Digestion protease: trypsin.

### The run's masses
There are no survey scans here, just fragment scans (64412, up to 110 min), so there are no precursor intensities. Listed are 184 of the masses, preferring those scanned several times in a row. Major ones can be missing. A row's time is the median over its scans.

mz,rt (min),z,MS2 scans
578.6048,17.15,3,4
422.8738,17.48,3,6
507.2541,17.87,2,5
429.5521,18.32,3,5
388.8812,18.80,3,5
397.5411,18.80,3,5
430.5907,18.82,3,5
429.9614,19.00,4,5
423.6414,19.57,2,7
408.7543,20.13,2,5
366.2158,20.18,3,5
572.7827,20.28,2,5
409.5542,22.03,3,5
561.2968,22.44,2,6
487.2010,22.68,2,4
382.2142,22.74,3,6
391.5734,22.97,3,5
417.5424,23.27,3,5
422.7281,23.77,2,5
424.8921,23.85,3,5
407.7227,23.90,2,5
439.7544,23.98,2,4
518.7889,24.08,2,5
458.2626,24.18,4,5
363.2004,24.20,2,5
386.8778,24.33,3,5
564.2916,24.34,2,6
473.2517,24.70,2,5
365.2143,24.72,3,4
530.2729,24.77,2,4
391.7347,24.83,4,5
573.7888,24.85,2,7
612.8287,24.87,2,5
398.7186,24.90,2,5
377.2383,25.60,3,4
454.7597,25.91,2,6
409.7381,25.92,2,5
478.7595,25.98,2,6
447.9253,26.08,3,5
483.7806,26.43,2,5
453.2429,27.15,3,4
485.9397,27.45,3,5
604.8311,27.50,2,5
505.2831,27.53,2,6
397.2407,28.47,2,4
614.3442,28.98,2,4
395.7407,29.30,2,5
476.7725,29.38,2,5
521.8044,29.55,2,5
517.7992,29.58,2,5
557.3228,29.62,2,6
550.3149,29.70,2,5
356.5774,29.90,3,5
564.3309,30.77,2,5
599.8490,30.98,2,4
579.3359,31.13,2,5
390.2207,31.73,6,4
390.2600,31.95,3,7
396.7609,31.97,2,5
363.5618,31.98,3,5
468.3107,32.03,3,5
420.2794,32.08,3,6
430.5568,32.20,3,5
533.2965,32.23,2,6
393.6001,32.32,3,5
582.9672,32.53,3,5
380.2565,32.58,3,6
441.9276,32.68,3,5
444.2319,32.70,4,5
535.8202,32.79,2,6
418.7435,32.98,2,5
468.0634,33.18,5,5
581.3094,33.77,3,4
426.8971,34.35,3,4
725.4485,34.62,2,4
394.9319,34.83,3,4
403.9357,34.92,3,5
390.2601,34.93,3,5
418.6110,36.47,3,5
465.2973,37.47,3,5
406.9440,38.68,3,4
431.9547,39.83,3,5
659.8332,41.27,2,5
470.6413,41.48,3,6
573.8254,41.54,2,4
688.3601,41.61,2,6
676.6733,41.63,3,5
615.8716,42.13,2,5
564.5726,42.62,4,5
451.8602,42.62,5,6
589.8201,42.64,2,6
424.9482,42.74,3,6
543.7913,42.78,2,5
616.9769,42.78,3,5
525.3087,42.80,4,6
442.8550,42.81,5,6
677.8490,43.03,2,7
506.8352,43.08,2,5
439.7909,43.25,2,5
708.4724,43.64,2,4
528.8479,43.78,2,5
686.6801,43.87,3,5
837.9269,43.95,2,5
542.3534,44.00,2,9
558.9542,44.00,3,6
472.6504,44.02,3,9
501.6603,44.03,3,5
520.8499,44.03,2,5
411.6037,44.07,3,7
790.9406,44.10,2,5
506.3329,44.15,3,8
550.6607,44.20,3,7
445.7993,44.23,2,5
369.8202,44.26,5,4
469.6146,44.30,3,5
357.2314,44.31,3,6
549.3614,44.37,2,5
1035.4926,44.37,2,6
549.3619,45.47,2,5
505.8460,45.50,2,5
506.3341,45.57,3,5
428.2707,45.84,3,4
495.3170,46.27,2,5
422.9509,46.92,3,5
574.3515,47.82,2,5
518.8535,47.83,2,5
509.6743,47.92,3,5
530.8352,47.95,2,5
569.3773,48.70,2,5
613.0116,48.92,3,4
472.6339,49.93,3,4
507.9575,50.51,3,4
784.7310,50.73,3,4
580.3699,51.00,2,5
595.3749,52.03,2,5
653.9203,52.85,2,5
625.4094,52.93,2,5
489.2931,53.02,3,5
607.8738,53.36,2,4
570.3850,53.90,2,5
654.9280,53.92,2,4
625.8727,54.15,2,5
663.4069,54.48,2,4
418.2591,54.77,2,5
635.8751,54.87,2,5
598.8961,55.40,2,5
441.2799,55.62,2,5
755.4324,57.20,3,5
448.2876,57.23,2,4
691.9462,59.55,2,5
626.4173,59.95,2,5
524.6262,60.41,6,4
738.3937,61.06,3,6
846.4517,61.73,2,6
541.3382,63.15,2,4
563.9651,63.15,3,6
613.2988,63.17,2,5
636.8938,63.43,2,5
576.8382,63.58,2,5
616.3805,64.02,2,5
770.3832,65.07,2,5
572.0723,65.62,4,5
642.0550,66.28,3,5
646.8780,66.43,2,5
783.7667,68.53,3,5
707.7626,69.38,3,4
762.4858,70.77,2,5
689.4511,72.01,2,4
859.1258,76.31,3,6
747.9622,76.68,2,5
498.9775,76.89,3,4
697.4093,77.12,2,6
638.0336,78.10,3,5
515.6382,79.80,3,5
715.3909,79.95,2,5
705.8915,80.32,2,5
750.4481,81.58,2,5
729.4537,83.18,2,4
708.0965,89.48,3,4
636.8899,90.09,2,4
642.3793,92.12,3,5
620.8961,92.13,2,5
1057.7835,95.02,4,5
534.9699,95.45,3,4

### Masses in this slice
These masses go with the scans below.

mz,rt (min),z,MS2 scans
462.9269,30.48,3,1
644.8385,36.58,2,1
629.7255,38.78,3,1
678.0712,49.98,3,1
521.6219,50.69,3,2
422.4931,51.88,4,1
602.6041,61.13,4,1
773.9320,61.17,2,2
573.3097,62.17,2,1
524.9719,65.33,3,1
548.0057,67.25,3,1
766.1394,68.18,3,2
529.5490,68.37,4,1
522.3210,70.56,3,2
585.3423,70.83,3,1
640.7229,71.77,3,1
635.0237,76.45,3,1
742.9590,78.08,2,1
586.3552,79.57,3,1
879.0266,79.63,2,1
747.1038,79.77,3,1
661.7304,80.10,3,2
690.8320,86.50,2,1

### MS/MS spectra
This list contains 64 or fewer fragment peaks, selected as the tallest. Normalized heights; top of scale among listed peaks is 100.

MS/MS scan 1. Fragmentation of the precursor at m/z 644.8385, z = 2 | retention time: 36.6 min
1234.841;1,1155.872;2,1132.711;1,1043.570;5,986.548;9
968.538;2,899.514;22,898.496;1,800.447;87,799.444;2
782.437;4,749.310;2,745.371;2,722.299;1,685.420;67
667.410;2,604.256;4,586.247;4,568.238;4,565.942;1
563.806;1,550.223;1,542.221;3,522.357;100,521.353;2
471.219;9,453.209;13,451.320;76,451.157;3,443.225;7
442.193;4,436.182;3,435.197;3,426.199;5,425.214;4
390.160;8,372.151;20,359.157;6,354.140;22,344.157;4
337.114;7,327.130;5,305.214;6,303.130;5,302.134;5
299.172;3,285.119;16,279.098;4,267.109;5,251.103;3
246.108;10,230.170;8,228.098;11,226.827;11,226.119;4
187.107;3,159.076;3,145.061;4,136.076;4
What it could be:
1. SGTGSVDYAK[+304.2071] (almost certain)
Fragment assignments: 451.320 -> y1, 522.357 -> y2, 685.420 -> y3, 800.447 -> y4, 899.514 -> y5, 986.548 -> y6, 1043.570 -> y7, 145.061 -> b2, 246.108 -> b3, 303.130 -> b4, 390.160 -> b5, 604.256 -> b7, 667.410 -> y3-H2O, 782.437 -> y4-H2O, 968.538 -> y6-H2O, 563.806 -> y8-H2O++, 228.098 -> b3-H2O, 285.119 -> b4-H2O, 372.151 -> b5-H2O, 471.219 -> b6-H2O, 586.247 -> b7-H2O, 749.310 -> b8-H2O, 159.076 -> internal GT, 187.107 -> internal SV, 251.103 -> internal DY-CO, 279.098 -> internal DY, 302.134 -> internal SVD, 359.157 -> internal GSVD, 136.076 -> Imm-Y, 305.214 -> intact tag

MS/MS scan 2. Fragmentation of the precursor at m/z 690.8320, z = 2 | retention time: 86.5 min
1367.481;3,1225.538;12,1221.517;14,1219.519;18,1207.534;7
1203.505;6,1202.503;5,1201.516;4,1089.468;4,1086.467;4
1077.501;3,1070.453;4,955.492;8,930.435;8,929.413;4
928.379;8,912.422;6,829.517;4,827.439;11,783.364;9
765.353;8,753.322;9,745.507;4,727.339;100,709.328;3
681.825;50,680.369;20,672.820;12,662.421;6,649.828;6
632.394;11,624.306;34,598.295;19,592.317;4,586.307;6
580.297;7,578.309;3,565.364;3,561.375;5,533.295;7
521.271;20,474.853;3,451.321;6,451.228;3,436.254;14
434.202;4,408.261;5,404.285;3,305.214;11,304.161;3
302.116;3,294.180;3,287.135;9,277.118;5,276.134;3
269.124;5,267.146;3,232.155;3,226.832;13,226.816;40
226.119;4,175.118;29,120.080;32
What it could be: unknown

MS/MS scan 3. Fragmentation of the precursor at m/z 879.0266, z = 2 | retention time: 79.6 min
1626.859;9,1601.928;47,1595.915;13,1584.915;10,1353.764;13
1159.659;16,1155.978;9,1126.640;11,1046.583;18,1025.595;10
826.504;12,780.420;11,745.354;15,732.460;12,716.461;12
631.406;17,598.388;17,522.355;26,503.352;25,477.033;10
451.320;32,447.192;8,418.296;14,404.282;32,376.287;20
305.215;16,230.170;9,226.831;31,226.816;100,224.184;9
What it could be:
1. [+304.2071]-VVQTAQDLFK[+304.2071] (almost certain)
Fragment assignments: 451.320 -> y1, 598.388 -> y2, 826.504 -> y4, 1025.595 -> y6, 1126.640 -> y7, 1353.764 -> y9, 404.282 -> b1, 503.352 -> b2, 631.406 -> b3, 732.460 -> b4, 1046.583 -> b7, 1159.659 -> b8, 376.287 -> a1, 305.215 -> intact tag

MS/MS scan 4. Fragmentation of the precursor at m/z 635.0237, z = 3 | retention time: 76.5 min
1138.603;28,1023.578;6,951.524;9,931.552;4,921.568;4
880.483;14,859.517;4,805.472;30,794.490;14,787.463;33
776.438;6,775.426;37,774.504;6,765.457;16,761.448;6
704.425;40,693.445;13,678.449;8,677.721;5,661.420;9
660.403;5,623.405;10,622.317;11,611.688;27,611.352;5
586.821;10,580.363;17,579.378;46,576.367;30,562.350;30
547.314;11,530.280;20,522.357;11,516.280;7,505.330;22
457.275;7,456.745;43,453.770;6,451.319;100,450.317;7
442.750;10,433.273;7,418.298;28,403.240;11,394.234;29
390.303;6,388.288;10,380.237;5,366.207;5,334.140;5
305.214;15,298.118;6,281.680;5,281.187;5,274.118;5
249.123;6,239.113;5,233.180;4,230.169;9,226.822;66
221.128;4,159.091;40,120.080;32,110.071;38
What it could be:
1. [+304.2071]-ISAQTFADWQK[+304.2071] (almost certain)
Fragment assignments: 451.319 -> y1, 579.378 -> y2, 765.457 -> y3, 880.483 -> y4, 951.524 -> y5, 418.298 -> b1, 505.330 -> b2, 576.367 -> b3, 704.425 -> b4, 805.472 -> b5, 1023.578 -> b7, 1138.603 -> b8, 562.350 -> y2-NH3, 281.680 -> y2-NH3++, 787.463 -> b5-H2O, 390.303 -> a1, 221.128 -> internal TF-CO, 249.123 -> internal TF, 334.140 -> internal FAD, 120.080 -> Imm-F, 159.091 -> Imm-W, 305.214 -> intact tag
Probable second peptide in the scan: [+304.2071]-QNLDHFIIK[+304.2071]DPTLVHTLEK[+304.2071], 5+, precursor 635.58. Ions: 547.314 -> b2, 580.363 -> y2, 660.403 -> b3, 693.445 -> y3, 775.426 -> b4, 794.490 -> y4, 931.552 -> y5

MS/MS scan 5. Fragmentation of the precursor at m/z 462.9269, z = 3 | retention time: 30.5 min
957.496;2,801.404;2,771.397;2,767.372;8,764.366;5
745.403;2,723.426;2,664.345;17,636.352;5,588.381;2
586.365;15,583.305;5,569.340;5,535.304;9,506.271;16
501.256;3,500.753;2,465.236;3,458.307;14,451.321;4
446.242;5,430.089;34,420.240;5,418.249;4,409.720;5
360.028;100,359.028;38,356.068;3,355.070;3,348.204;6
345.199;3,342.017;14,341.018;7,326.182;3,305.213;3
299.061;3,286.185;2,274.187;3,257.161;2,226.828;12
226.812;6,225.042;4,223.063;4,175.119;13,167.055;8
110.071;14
What it could be:
1. [+304.2071]-TEEHQAIVR (almost certain)
Fragment assignments: 175.119 -> y1, 274.187 -> y2, 458.307 -> y4, 586.365 -> y5, 723.426 -> y6, 535.304 -> b2, 664.345 -> b3, 801.404 -> b4, 465.236 -> b5++, 500.753 -> b6++, 257.161 -> y2-NH3, 569.340 -> y5-NH3, 636.352 -> a3, 110.071 -> Imm-H, 305.213 -> intact tag, 501.256 -> b6++ 13C

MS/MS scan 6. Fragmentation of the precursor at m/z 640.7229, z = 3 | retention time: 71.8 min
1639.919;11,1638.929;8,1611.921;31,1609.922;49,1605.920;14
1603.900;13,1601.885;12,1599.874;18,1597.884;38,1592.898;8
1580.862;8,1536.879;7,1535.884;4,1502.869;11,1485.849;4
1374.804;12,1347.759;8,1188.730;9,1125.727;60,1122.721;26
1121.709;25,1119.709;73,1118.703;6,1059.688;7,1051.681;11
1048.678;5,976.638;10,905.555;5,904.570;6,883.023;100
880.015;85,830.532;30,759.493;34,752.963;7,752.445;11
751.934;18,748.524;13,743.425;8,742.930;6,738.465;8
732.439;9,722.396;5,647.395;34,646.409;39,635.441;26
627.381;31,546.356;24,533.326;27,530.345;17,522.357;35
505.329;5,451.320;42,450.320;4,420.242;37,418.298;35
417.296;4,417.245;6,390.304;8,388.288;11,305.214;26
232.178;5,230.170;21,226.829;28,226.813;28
What it could be:
1. [+304.2071]-IQWEK[+304.2071]PILER (almost certain)
Fragment assignments: 417.245 -> y3, 627.381 -> y5, 1059.688 -> y6, 530.345 -> y6++, 1188.730 -> y7, 1374.804 -> y8, 1502.869 -> y9, 751.934 -> y9++, 418.298 -> b1, 546.356 -> b2, 732.439 -> b3, 647.395 -> b5++, 1485.849 -> y9-NH3, 742.930 -> y9-H2O++, 743.425 -> y9-NH3++, 390.304 -> a1, 305.214 -> intact tag

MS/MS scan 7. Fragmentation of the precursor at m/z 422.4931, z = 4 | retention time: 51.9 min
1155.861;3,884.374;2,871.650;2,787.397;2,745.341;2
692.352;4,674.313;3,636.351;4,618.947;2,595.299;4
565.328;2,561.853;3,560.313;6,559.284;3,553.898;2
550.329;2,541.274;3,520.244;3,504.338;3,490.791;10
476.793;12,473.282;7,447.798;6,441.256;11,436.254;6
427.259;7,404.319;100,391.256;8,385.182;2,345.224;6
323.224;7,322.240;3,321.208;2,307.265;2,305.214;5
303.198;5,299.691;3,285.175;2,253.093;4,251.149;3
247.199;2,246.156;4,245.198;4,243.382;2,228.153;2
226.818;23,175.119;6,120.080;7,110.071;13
What it could be:
1. [+304.2071]-RHPWVFSGAVAR (almost certain)
Fragment assignments: 175.119 -> y1, 246.156 -> y2, 345.224 -> y3, 473.282 -> y5, 560.313 -> y6, 299.691 -> b2++, 441.256 -> b4++, 490.791 -> b5++, 636.351 -> b8++, 110.071 -> Imm-H, 120.080 -> Imm-F, 305.214 -> intact tag

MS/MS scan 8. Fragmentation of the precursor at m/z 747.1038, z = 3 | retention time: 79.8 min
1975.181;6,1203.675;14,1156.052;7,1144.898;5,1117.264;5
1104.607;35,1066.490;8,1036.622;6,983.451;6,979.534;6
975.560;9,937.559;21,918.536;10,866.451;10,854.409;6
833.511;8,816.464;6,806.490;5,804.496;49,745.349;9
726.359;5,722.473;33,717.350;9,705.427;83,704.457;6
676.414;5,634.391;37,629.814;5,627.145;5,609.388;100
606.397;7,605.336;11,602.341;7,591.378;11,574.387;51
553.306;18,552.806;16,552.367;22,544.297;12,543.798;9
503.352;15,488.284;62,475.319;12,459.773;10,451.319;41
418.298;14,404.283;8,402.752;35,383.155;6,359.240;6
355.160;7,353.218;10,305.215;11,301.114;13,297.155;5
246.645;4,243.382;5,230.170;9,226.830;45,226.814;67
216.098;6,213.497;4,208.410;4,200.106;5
What it could be:
1. [+304.2071]-GLVMVNGEVVSQLGTK[+304.2071] (almost certain)
Fragment assignments: 451.319 -> y1, 552.367 -> y2, 609.388 -> y3, 722.473 -> y4, 937.559 -> y6, 1036.622 -> y7, 475.319 -> b2, 574.387 -> b3, 705.427 -> b4, 804.496 -> b5, 918.536 -> b6, 975.560 -> b7, 1104.607 -> b8, 1203.675 -> b9, 591.378 -> y3-H2O, 704.457 -> y4-H2O, 833.511 -> y5-NH3, 216.098 -> internal SQ, 301.114 -> internal NGE, 305.215 -> intact tag
Probable second peptide in the scan: [+304.2071]-NWFNLMM[+15.9949]EHQDDLAR, 3+, precursor 747.36. Ions: 359.240 -> y3, 605.336 -> b2, 717.350 -> y6, 854.409 -> y7, 866.451 -> b4, 979.534 -> b5, 983.451 -> y8

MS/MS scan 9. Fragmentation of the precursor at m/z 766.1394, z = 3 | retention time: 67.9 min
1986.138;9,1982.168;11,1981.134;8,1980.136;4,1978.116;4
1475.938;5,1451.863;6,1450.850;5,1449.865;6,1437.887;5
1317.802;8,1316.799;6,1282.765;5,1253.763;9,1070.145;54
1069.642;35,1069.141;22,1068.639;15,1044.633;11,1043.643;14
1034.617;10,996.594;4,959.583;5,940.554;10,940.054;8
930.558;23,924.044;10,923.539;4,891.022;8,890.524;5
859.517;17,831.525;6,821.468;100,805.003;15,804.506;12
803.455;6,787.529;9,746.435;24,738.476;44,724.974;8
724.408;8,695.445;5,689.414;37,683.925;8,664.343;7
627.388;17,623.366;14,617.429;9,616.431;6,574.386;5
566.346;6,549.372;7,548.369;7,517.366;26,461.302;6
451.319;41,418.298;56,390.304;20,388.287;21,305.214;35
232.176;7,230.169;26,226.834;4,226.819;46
What it could be:
1. [+304.2071]-IVGDGIAIK[+304.2071]PTGN[+0.9840]K[+304.2071] (almost certain)
Fragment assignments: 451.319 -> y1, 566.346 -> y2, 623.366 -> y3, 724.408 -> y4, 821.468 -> y5, 1253.763 -> y6, 627.388 -> y6++, 683.925 -> y7++, 1437.887 -> y8, 804.506 -> y10++, 890.524 -> y12++, 940.054 -> y13++, 418.298 -> b1, 517.366 -> b2, 574.386 -> b3, 689.414 -> b4, 746.435 -> b5, 859.517 -> b6, 930.558 -> b7, 1043.643 -> b8, 1475.938 -> b9, 738.476 -> b9++, 923.539 -> b13++, 803.455 -> y5-H2O, 390.304 -> a1, 831.525 -> a6, 617.429 -> internal AIK[+304.2071], 305.214 -> intact tag, 805.003 -> y10++ 13C, 891.022 -> y12++ 13C, 940.554 -> y13++ 13C

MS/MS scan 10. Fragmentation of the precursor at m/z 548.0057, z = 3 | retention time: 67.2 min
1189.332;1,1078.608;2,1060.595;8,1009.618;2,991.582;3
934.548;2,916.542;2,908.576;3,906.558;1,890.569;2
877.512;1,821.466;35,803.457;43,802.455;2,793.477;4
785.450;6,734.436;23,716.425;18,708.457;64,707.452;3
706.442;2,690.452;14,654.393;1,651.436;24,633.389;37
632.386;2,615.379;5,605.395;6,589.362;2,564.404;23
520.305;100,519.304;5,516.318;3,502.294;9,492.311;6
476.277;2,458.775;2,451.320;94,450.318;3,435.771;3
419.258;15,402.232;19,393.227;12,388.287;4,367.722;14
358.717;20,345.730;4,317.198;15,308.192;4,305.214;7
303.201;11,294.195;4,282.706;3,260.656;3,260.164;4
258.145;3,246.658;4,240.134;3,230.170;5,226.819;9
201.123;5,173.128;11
What it could be:
1. [+304.2071]-NTITSIGSLK[+304.2071] (almost certain)
Fragment assignments: 451.320 -> y1, 564.404 -> y2, 282.706 -> y2++, 651.436 -> y3, 708.457 -> y4, 908.576 -> y6, 1009.618 -> y7, 419.258 -> b1, 520.305 -> b2, 633.389 -> b3, 734.436 -> b4, 821.466 -> b5, 934.548 -> b6, 991.582 -> b7, 1078.608 -> b8, 690.452 -> y4-H2O, 345.730 -> y4-H2O++, 890.569 -> y6-H2O, 502.294 -> b2-H2O, 615.379 -> b3-H2O, 716.425 -> b4-H2O, 803.457 -> b5-H2O, 916.542 -> b6-H2O, 1060.595 -> b8-H2O, 492.311 -> a2, 605.395 -> a3, 706.442 -> a4, 793.477 -> a5, 906.558 -> a6, 173.128 -> internal SI-CO, 201.123 -> internal SI, 240.134 -> internal SIG-H2O, 258.145 -> internal SIG, 305.214 -> intact tag

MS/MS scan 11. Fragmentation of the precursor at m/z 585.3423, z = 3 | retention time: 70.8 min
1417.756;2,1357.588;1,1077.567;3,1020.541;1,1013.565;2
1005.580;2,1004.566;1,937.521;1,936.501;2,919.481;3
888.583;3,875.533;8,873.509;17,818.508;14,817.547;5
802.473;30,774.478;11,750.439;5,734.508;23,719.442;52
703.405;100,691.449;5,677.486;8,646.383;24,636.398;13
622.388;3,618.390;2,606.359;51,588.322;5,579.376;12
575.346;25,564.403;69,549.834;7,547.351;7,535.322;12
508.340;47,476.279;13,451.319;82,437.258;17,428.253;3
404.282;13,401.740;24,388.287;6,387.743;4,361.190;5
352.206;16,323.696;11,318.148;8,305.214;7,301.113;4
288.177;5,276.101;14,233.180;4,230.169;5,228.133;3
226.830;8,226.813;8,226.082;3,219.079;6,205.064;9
What it could be:
1. [+304.2071]-VMALVGENGAGK[+304.2071] (almost certain)
Fragment assignments: 451.319 -> y1, 508.340 -> y2, 579.376 -> y3, 636.398 -> y4, 750.439 -> y5, 936.501 -> y7, 404.282 -> b1, 535.322 -> b2, 606.359 -> b3, 719.442 -> b4, 818.508 -> b5, 875.533 -> b6, 1004.566 -> b7, 618.390 -> y4-H2O, 919.481 -> y7-NH3, 691.449 -> a4, 301.113 -> internal GEN, 305.214 -> intact tag
Probable second peptide in the scan: [+304.2071]-GNVAGVAM[+15.9949]GLIK[+304.2071], 3+, precursor 585.35. Ions: 476.279 -> b2, 564.403 -> y2, 575.346 -> b3, 646.383 -> b4, 677.486 -> y3, 703.405 -> b5, 734.508 -> y4, 802.473 -> b6, 873.509 -> b7, 1020.541 -> b8, 1077.567 -> b9

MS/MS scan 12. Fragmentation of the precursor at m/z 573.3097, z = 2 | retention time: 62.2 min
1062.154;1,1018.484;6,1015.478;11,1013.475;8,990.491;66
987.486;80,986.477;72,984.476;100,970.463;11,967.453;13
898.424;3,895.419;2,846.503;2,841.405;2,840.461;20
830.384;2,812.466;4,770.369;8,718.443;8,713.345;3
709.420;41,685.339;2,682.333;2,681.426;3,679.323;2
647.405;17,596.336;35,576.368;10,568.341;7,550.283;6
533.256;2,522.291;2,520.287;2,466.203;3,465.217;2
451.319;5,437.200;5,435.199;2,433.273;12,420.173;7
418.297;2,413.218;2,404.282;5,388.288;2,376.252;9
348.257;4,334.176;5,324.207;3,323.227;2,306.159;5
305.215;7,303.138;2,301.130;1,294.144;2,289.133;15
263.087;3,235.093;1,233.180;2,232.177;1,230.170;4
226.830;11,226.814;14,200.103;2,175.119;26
What it could be:
1. [+304.2071]-AGYLMMR (almost certain)
Fragment assignments: 175.119 -> y1, 306.159 -> y2, 437.200 -> y3, 550.283 -> y4, 713.345 -> y5, 770.369 -> y6, 376.252 -> b1, 433.273 -> b2, 596.336 -> b3, 709.420 -> b4, 840.461 -> b5, 289.133 -> y2-NH3, 420.173 -> y3-NH3, 533.256 -> y4-NH3, 348.257 -> a1, 568.341 -> a3, 681.426 -> a4, 812.466 -> a5, 334.176 -> internal GYL, 465.217 -> internal GYLM, 305.215 -> intact tag

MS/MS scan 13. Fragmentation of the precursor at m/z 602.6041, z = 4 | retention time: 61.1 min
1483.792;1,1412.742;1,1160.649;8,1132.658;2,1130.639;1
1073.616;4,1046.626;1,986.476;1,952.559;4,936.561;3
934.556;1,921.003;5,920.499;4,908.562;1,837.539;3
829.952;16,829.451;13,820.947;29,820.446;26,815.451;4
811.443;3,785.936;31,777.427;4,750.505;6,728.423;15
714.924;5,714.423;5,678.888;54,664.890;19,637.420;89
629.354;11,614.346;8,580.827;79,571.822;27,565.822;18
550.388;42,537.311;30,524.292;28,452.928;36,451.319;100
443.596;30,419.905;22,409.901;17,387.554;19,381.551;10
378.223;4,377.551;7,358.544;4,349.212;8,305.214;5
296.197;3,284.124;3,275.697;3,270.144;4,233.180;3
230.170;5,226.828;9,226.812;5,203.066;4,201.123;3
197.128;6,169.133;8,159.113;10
What it could be:
1. [+304.2071]-RVFQTHSPVVDSISVK[+304.2071] (almost certain)
Fragment assignments: 451.319 -> y1, 550.388 -> y2, 275.697 -> y2++, 637.420 -> y3, 750.505 -> y4, 837.539 -> y5, 952.559 -> y6, 936.561 -> b5, 1073.616 -> b6, 537.311 -> b6++, 358.544 -> b6+++, 1160.649 -> b7, 580.827 -> b7++, 387.554 -> b7+++, 629.354 -> b8++, 419.905 -> b8+++, 678.888 -> b9++, 452.928 -> b9+++, 728.423 -> b10++, 785.936 -> b11++, 524.292 -> b11+++, 829.451 -> b12++, 934.556 -> y6-H2O, 571.822 -> b7-H2O++, 777.427 -> b11-NH3++, 820.446 -> b12-H2O++, 920.499 -> b14-H2O++, 921.003 -> b14-NH3++, 908.562 -> a5, 1132.658 -> a7, 169.133 -> internal PV-CO, 197.128 -> internal PV, 201.123 -> internal SI, 203.066 -> internal DS, 296.197 -> internal PVV, 305.214 -> intact tag, 820.947 -> b12-H2O++ 13C, 829.952 -> b12++ 13C

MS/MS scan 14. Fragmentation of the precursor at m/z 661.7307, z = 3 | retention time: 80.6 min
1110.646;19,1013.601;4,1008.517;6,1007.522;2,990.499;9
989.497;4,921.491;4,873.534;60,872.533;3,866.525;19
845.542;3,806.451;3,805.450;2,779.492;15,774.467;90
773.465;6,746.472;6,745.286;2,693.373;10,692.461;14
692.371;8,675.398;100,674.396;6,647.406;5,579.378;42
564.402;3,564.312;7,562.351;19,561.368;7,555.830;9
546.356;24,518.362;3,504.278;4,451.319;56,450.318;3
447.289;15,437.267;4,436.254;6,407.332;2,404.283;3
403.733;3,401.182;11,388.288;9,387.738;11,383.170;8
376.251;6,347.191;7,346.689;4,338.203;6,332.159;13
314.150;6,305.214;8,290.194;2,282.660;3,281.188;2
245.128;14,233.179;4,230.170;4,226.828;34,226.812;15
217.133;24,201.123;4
What it could be:
1. [+304.2071]-AAVEVVPFSSLQK[+304.2071] (almost certain)
Fragment assignments: 451.319 -> y1, 579.378 -> y2, 290.194 -> y2++, 692.461 -> y3, 779.492 -> y4, 866.525 -> y5, 1013.601 -> y6, 1110.646 -> y7, 555.830 -> y7++, 376.251 -> b1, 447.289 -> b2, 546.356 -> b3, 675.398 -> b4, 774.467 -> b5, 873.534 -> b6, 561.368 -> y2-H2O, 562.351 -> y2-NH3, 518.362 -> a3, 647.406 -> a4, 746.472 -> a5, 845.542 -> a6, 201.123 -> internal SL, 217.133 -> internal PF-CO, 245.128 -> internal PF, 314.150 -> internal PFS-H2O, 332.159 -> internal PFS, 305.214 -> intact tag

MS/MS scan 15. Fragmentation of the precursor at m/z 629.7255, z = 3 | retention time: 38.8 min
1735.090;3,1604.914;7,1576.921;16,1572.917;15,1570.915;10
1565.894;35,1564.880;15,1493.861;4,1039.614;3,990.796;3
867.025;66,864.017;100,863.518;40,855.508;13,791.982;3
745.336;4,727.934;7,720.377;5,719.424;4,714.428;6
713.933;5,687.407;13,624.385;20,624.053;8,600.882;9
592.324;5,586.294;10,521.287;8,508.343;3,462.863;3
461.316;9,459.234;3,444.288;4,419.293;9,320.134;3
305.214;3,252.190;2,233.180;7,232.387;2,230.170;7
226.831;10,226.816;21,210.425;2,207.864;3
What it could be:
1. [+304.2071]-RPEPYK[+304.2071]GK[+304.2071] (highly likely)
Fragment assignments: 508.343 -> y2, 600.882 -> y5++, 713.933 -> y7++, 461.316 -> b1, 687.407 -> b3, 624.053 -> precursor-NH3+++, 305.214 -> intact tag

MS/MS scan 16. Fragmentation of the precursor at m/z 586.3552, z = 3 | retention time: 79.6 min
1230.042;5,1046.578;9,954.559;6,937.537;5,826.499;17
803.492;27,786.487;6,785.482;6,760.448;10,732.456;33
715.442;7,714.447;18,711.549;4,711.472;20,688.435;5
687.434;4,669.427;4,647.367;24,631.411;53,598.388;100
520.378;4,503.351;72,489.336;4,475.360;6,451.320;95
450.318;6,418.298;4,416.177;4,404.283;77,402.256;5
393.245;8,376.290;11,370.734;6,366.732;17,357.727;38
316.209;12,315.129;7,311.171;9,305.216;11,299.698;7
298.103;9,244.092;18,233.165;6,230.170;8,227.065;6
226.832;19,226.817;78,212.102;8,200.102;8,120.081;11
The same neutral mass as scan 3, at another charge and at about the same time. The peaks in common include that scan's b1, b2, b3, b4, b7, y1, y2 and y4.
What it could be:
1. [+304.2071]-VVQTAQDLFK[+304.2071] (almost certain)
Fragment assignments: 451.320 -> y1, 598.388 -> y2, 299.698 -> y2++, 711.472 -> y3, 826.499 -> y4, 954.559 -> y5, 404.283 -> b1, 503.351 -> b2, 631.411 -> b3, 732.456 -> b4, 803.492 -> b5, 1046.578 -> b7, 937.537 -> y5-NH3, 714.447 -> b4-H2O, 785.482 -> b5-H2O, 376.290 -> a1, 475.360 -> a2, 200.102 -> internal AQ, 244.092 -> internal QD, 315.129 -> internal AQD, 416.177 -> internal TAQD, 120.081 -> Imm-F, 305.216 -> intact tag, 786.487 -> b5-H2O 13C

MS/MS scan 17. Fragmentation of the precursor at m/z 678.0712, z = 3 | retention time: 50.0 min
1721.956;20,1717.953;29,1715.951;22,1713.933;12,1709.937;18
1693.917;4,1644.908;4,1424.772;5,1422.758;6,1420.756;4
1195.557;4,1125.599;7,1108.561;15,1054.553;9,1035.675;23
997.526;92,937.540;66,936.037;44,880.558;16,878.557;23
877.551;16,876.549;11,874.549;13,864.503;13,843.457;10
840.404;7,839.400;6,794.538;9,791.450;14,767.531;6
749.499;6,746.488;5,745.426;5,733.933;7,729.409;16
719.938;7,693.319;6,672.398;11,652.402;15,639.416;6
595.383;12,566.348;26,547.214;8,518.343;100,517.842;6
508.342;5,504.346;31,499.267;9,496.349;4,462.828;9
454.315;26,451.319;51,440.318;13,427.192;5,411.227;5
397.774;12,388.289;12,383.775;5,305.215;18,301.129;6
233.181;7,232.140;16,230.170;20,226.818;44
What it could be:
1. [+304.2071]-GK[+304.2071]LQPGNYDK[+304.2071] (almost certain)
Fragment assignments: 451.319 -> y1, 566.348 -> y2, 729.409 -> y3, 843.457 -> y4, 997.526 -> y6, 499.267 -> y6++, 794.538 -> b2, 397.774 -> b2++, 454.315 -> b3++, 1035.675 -> b4, 518.343 -> b4++, 595.383 -> b6++, 652.402 -> b7++, 733.933 -> b8++, 791.450 -> b9++, 1108.561 -> y7-NH3, 672.398 -> precursor-NH3+++, 547.214 -> internal PGNYD, 305.215 -> intact tag

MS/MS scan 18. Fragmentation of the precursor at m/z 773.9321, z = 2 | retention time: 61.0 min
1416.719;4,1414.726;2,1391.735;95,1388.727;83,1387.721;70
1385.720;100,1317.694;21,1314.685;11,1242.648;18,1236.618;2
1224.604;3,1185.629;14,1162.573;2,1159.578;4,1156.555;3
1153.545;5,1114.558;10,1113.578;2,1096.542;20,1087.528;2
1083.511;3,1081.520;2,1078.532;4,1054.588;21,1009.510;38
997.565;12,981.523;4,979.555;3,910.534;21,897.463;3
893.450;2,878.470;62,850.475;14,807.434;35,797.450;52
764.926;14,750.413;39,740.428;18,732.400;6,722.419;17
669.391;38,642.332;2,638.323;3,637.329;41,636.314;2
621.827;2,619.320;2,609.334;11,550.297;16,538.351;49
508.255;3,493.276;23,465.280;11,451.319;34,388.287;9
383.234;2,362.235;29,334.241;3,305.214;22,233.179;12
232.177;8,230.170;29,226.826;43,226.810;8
What it could be:
1. [+304.2071]-GMGSLGAMSK[+304.2071] (almost certain)
Fragment assignments: 451.319 -> y1, 538.351 -> y2, 669.391 -> y3, 740.428 -> y4, 797.450 -> y5, 910.534 -> y6, 997.565 -> y7, 1054.588 -> y8, 1185.629 -> y9, 362.235 -> b1, 493.276 -> b2, 550.297 -> b3, 637.329 -> b4, 750.413 -> b5, 807.434 -> b6, 878.470 -> b7, 1009.510 -> b8, 1096.542 -> b9, 722.419 -> y4-H2O, 979.555 -> y7-H2O, 619.320 -> b4-H2O, 732.400 -> b5-H2O, 1078.532 -> b9-H2O, 334.241 -> a1, 465.280 -> a2, 609.334 -> a4, 850.475 -> a7, 981.523 -> a8, 764.926 -> precursor-H2O++, 305.214 -> intact tag

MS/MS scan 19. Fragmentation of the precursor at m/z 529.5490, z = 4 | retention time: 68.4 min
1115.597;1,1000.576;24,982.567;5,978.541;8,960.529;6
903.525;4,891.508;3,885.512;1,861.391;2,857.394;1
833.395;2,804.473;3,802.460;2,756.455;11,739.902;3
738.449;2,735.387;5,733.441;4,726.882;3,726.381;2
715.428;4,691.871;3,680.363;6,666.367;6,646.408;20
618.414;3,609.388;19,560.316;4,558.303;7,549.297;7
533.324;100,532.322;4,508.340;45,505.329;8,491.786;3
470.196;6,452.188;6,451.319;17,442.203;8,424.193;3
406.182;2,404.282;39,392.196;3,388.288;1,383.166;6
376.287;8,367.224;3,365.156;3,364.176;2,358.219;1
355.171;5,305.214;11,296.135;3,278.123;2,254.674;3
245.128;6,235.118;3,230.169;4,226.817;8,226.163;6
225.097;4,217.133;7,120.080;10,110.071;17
What it could be:
1. [+304.2071]-VEISSASHPFFTGK[+304.2071] (almost certain)
Fragment assignments: 451.319 -> y1, 226.163 -> y1++, 508.340 -> y2, 254.674 -> y2++, 609.388 -> y3, 756.455 -> y4, 903.525 -> y5, 1000.576 -> y6, 691.871 -> y10++, 735.387 -> y11++, 404.282 -> b1, 533.324 -> b2, 646.408 -> b3, 733.441 -> b4, 891.508 -> b6, 978.541 -> b7, 1115.597 -> b8, 558.303 -> b8++, 680.363 -> b10++, 738.449 -> y4-H2O, 885.512 -> y5-H2O, 982.567 -> y6-H2O, 491.786 -> y6-H2O++, 560.316 -> y7-H2O++, 726.381 -> y11-H2O++, 715.428 -> b4-H2O, 802.460 -> b5-H2O, 960.529 -> b7-H2O, 549.297 -> b8-H2O++, 376.287 -> a1, 505.329 -> a2, 618.414 -> a3, 217.133 -> internal PF-CO, 225.097 -> internal SH, 235.118 -> internal HP, 245.128 -> internal PF, 278.123 -> internal ASH-H2O, 296.135 -> internal ASH, 383.166 -> internal SASH, 392.196 -> internal PFF, 110.071 -> Imm-H, 120.080 -> Imm-F, 305.214 -> intact tag, 726.882 -> y11-H2O++ 13C

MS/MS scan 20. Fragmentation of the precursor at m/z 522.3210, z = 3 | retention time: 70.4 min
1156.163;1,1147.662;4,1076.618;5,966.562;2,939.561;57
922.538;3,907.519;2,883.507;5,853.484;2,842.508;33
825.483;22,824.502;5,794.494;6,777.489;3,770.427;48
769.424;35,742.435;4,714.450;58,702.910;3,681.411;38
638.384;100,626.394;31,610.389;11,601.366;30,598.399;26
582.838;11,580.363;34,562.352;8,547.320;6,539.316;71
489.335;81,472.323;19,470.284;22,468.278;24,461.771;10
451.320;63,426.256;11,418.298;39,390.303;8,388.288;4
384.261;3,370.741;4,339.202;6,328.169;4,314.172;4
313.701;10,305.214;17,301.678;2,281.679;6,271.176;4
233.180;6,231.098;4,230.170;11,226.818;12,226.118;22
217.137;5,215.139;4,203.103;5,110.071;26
What it could be:
1. [+304.2071]-LAHPQLEALLR (almost certain)
Fragment assignments: 472.323 -> y4, 601.366 -> y5, 714.450 -> y6, 842.508 -> y7, 939.561 -> y8, 470.284 -> y8++, 1076.618 -> y9, 1147.662 -> y10, 418.298 -> b1, 489.335 -> b2, 626.394 -> b3, 313.701 -> b3++, 426.256 -> b5++, 547.320 -> b7++, 582.838 -> b8++, 271.176 -> y2-NH3, 384.261 -> y3-NH3, 824.502 -> y7-H2O, 825.483 -> y7-NH3, 922.538 -> y8-NH3, 461.771 -> y8-NH3++, 390.303 -> a1, 598.399 -> a3, 226.118 -> internal PQ, 314.172 -> internal LEA, 339.202 -> internal PQL, 110.071 -> Imm-H, 305.214 -> intact tag
Probable second peptide in the scan: [+304.2071]-YAVMLTEK[+304.2071], 3+, precursor 521.64. Ions: 451.320 -> y1, 539.316 -> b2, 580.363 -> y2, 638.384 -> b3, 681.411 -> y3, 769.424 -> b4, 794.494 -> y4

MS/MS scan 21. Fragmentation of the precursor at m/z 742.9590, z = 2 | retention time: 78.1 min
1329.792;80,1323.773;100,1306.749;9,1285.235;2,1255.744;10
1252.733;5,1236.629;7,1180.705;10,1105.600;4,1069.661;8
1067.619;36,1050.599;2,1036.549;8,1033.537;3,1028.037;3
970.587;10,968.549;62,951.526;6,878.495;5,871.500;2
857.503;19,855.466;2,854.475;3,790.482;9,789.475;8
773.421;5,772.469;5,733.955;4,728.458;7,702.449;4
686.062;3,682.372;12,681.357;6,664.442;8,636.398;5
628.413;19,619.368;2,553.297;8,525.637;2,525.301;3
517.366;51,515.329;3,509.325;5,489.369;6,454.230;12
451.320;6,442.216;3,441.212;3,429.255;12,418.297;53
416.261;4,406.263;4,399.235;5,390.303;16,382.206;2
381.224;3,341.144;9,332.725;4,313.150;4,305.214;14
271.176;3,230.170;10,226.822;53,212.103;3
What it could be:
1. [+304.2071]-IVPNELVQLR (almost certain)
Fragment assignments: 416.261 -> y3, 515.329 -> y4, 628.413 -> y5, 871.500 -> y7, 968.549 -> y8, 1067.619 -> y9, 418.297 -> b1, 517.366 -> b2, 728.458 -> b4, 857.503 -> b5, 970.587 -> b6, 1069.661 -> b7, 271.176 -> y2-NH3, 399.235 -> y3-NH3, 854.475 -> y7-NH3, 951.526 -> y8-NH3, 1050.599 -> y9-NH3, 390.303 -> a1, 489.369 -> a2, 733.955 -> precursor-H2O++, 212.103 -> internal PN, 341.144 -> internal PNE, 454.230 -> internal PNEL, 553.297 -> internal PNELV, 681.357 -> internal PNELVQ, 305.214 -> intact tag
Probable second peptide in the scan: [+304.2071]-TFEPVIMYYDGK[+304.2071]R, 3+, precursor 743.07. Ions: 664.442 -> y3, 682.372 -> b3, 878.495 -> b5, 1105.600 -> y6, 1236.629 -> y7

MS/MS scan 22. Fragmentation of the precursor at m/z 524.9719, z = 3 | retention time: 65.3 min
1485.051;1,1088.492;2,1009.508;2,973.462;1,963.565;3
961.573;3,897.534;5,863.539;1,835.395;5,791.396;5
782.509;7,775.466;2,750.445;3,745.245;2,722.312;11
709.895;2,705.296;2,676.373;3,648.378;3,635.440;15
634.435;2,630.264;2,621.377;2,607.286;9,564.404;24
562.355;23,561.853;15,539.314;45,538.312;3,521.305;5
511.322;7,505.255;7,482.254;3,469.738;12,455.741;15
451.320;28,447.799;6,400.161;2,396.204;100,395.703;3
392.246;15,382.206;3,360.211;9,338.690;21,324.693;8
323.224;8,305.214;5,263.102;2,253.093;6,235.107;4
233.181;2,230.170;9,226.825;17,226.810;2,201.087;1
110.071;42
What it could be:
1. [+304.2071]-SFHDFALK[+304.2071] (almost certain)
Fragment assignments: 451.320 -> y1, 564.404 -> y2, 635.440 -> y3, 782.509 -> y4, 897.534 -> y5, 392.246 -> b1, 539.314 -> b2, 676.373 -> b3, 338.690 -> b3++, 791.396 -> b4, 396.204 -> b4++, 469.738 -> b5++, 1009.508 -> b6, 505.255 -> b6++, 521.305 -> b2-H2O, 511.322 -> a2, 648.378 -> a3, 235.107 -> internal DF-CO, 253.093 -> internal HD, 263.102 -> internal DF, 400.161 -> internal FHD, 110.071 -> Imm-H, 305.214 -> intact tag

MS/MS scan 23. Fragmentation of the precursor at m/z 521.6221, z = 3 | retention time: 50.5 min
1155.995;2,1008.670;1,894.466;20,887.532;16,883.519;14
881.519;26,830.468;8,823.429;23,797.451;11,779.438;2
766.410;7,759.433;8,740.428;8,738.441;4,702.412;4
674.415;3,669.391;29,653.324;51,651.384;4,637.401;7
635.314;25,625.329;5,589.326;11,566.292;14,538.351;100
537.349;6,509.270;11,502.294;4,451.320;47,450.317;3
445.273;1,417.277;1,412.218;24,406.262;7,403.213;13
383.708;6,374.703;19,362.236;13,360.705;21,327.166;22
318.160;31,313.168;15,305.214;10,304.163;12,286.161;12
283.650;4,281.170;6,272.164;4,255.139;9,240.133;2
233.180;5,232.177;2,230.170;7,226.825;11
Relative to scan 18, the neutral mass is about 15.99 Da heavier. The peaks in common include scan 18's b1, y1, y2, y3, y4 and y5. Shifted by that mass: that scan's b2 to 509.270, b3 to 566.292, b4 to 653.324, b5 to 766.410, b6 to 823.429.
What it could be:
1. [+304.2071]-GM[+15.9949]GSLGAMSK[+304.2071] (almost certain)
Fragment assignments: 451.320 -> y1, 538.351 -> y2, 669.391 -> y3, 740.428 -> y4, 797.451 -> y5, 362.236 -> b1, 509.270 -> b2, 566.292 -> b3, 653.324 -> b4, 766.410 -> b5, 823.429 -> b6, 894.466 -> b7, 651.384 -> y3-H2O, 779.438 -> y5-H2O, 445.273 -> b2-CH4SO, 502.294 -> b3-CH4SO, 589.326 -> b4-CH4SO, 635.314 -> b4-H2O, 702.412 -> b5-CH4SO, 759.433 -> b6-CH4SO, 830.468 -> b7-CH4SO, 625.329 -> a4, 305.214 -> intact tag

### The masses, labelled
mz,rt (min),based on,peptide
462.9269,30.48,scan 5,[+304.2071]-TEEHQAIVR
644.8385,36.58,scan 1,SGTGSVDYAK[+304.2071]
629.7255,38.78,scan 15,[+304.2071]-RPEPYK[+304.2071]GK[+304.2071]
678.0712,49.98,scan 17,[+304.2071]-GK[+304.2071]LQPGNYDK[+304.2071]
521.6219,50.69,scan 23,[+304.2071]-GM[+15.9949]GSLGAMSK[+304.2071]
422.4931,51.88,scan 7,[+304.2071]-RHPWVFSGAVAR
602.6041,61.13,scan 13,[+304.2071]-RVFQTHSPVVDSISVK[+304.2071]
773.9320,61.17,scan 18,[+304.2071]-GMGSLGAMSK[+304.2071]
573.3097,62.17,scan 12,[+304.2071]-AGYLMMR
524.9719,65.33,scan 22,[+304.2071]-SFHDFALK[+304.2071]
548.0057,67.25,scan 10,[+304.2071]-NTITSIGSLK[+304.2071]
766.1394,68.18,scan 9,[+304.2071]-IVGDGIAIK[+304.2071]PTGN[+0.9840]K[+304.2071]
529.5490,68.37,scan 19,[+304.2071]-VEISSASHPFFTGK[+304.2071]
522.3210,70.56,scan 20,[+304.2071]-LAHPQLEALLR
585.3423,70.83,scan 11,[+304.2071]-VMALVGENGAGK[+304.2071]
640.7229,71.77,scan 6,[+304.2071]-IQWEK[+304.2071]PILER
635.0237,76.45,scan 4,[+304.2071]-ISAQTFADWQK[+304.2071]
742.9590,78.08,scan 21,[+304.2071]-IVPNELVQLR
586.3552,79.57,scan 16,[+304.2071]-VVQTAQDLFK[+304.2071]
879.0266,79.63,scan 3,[+304.2071]-VVQTAQDLFK[+304.2071]
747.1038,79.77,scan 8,[+304.2071]-GLVMVNGEVVSQLGTK[+304.2071]
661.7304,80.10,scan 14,[+304.2071]-AAVEVVPFSSLQK[+304.2071]
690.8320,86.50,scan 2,unknown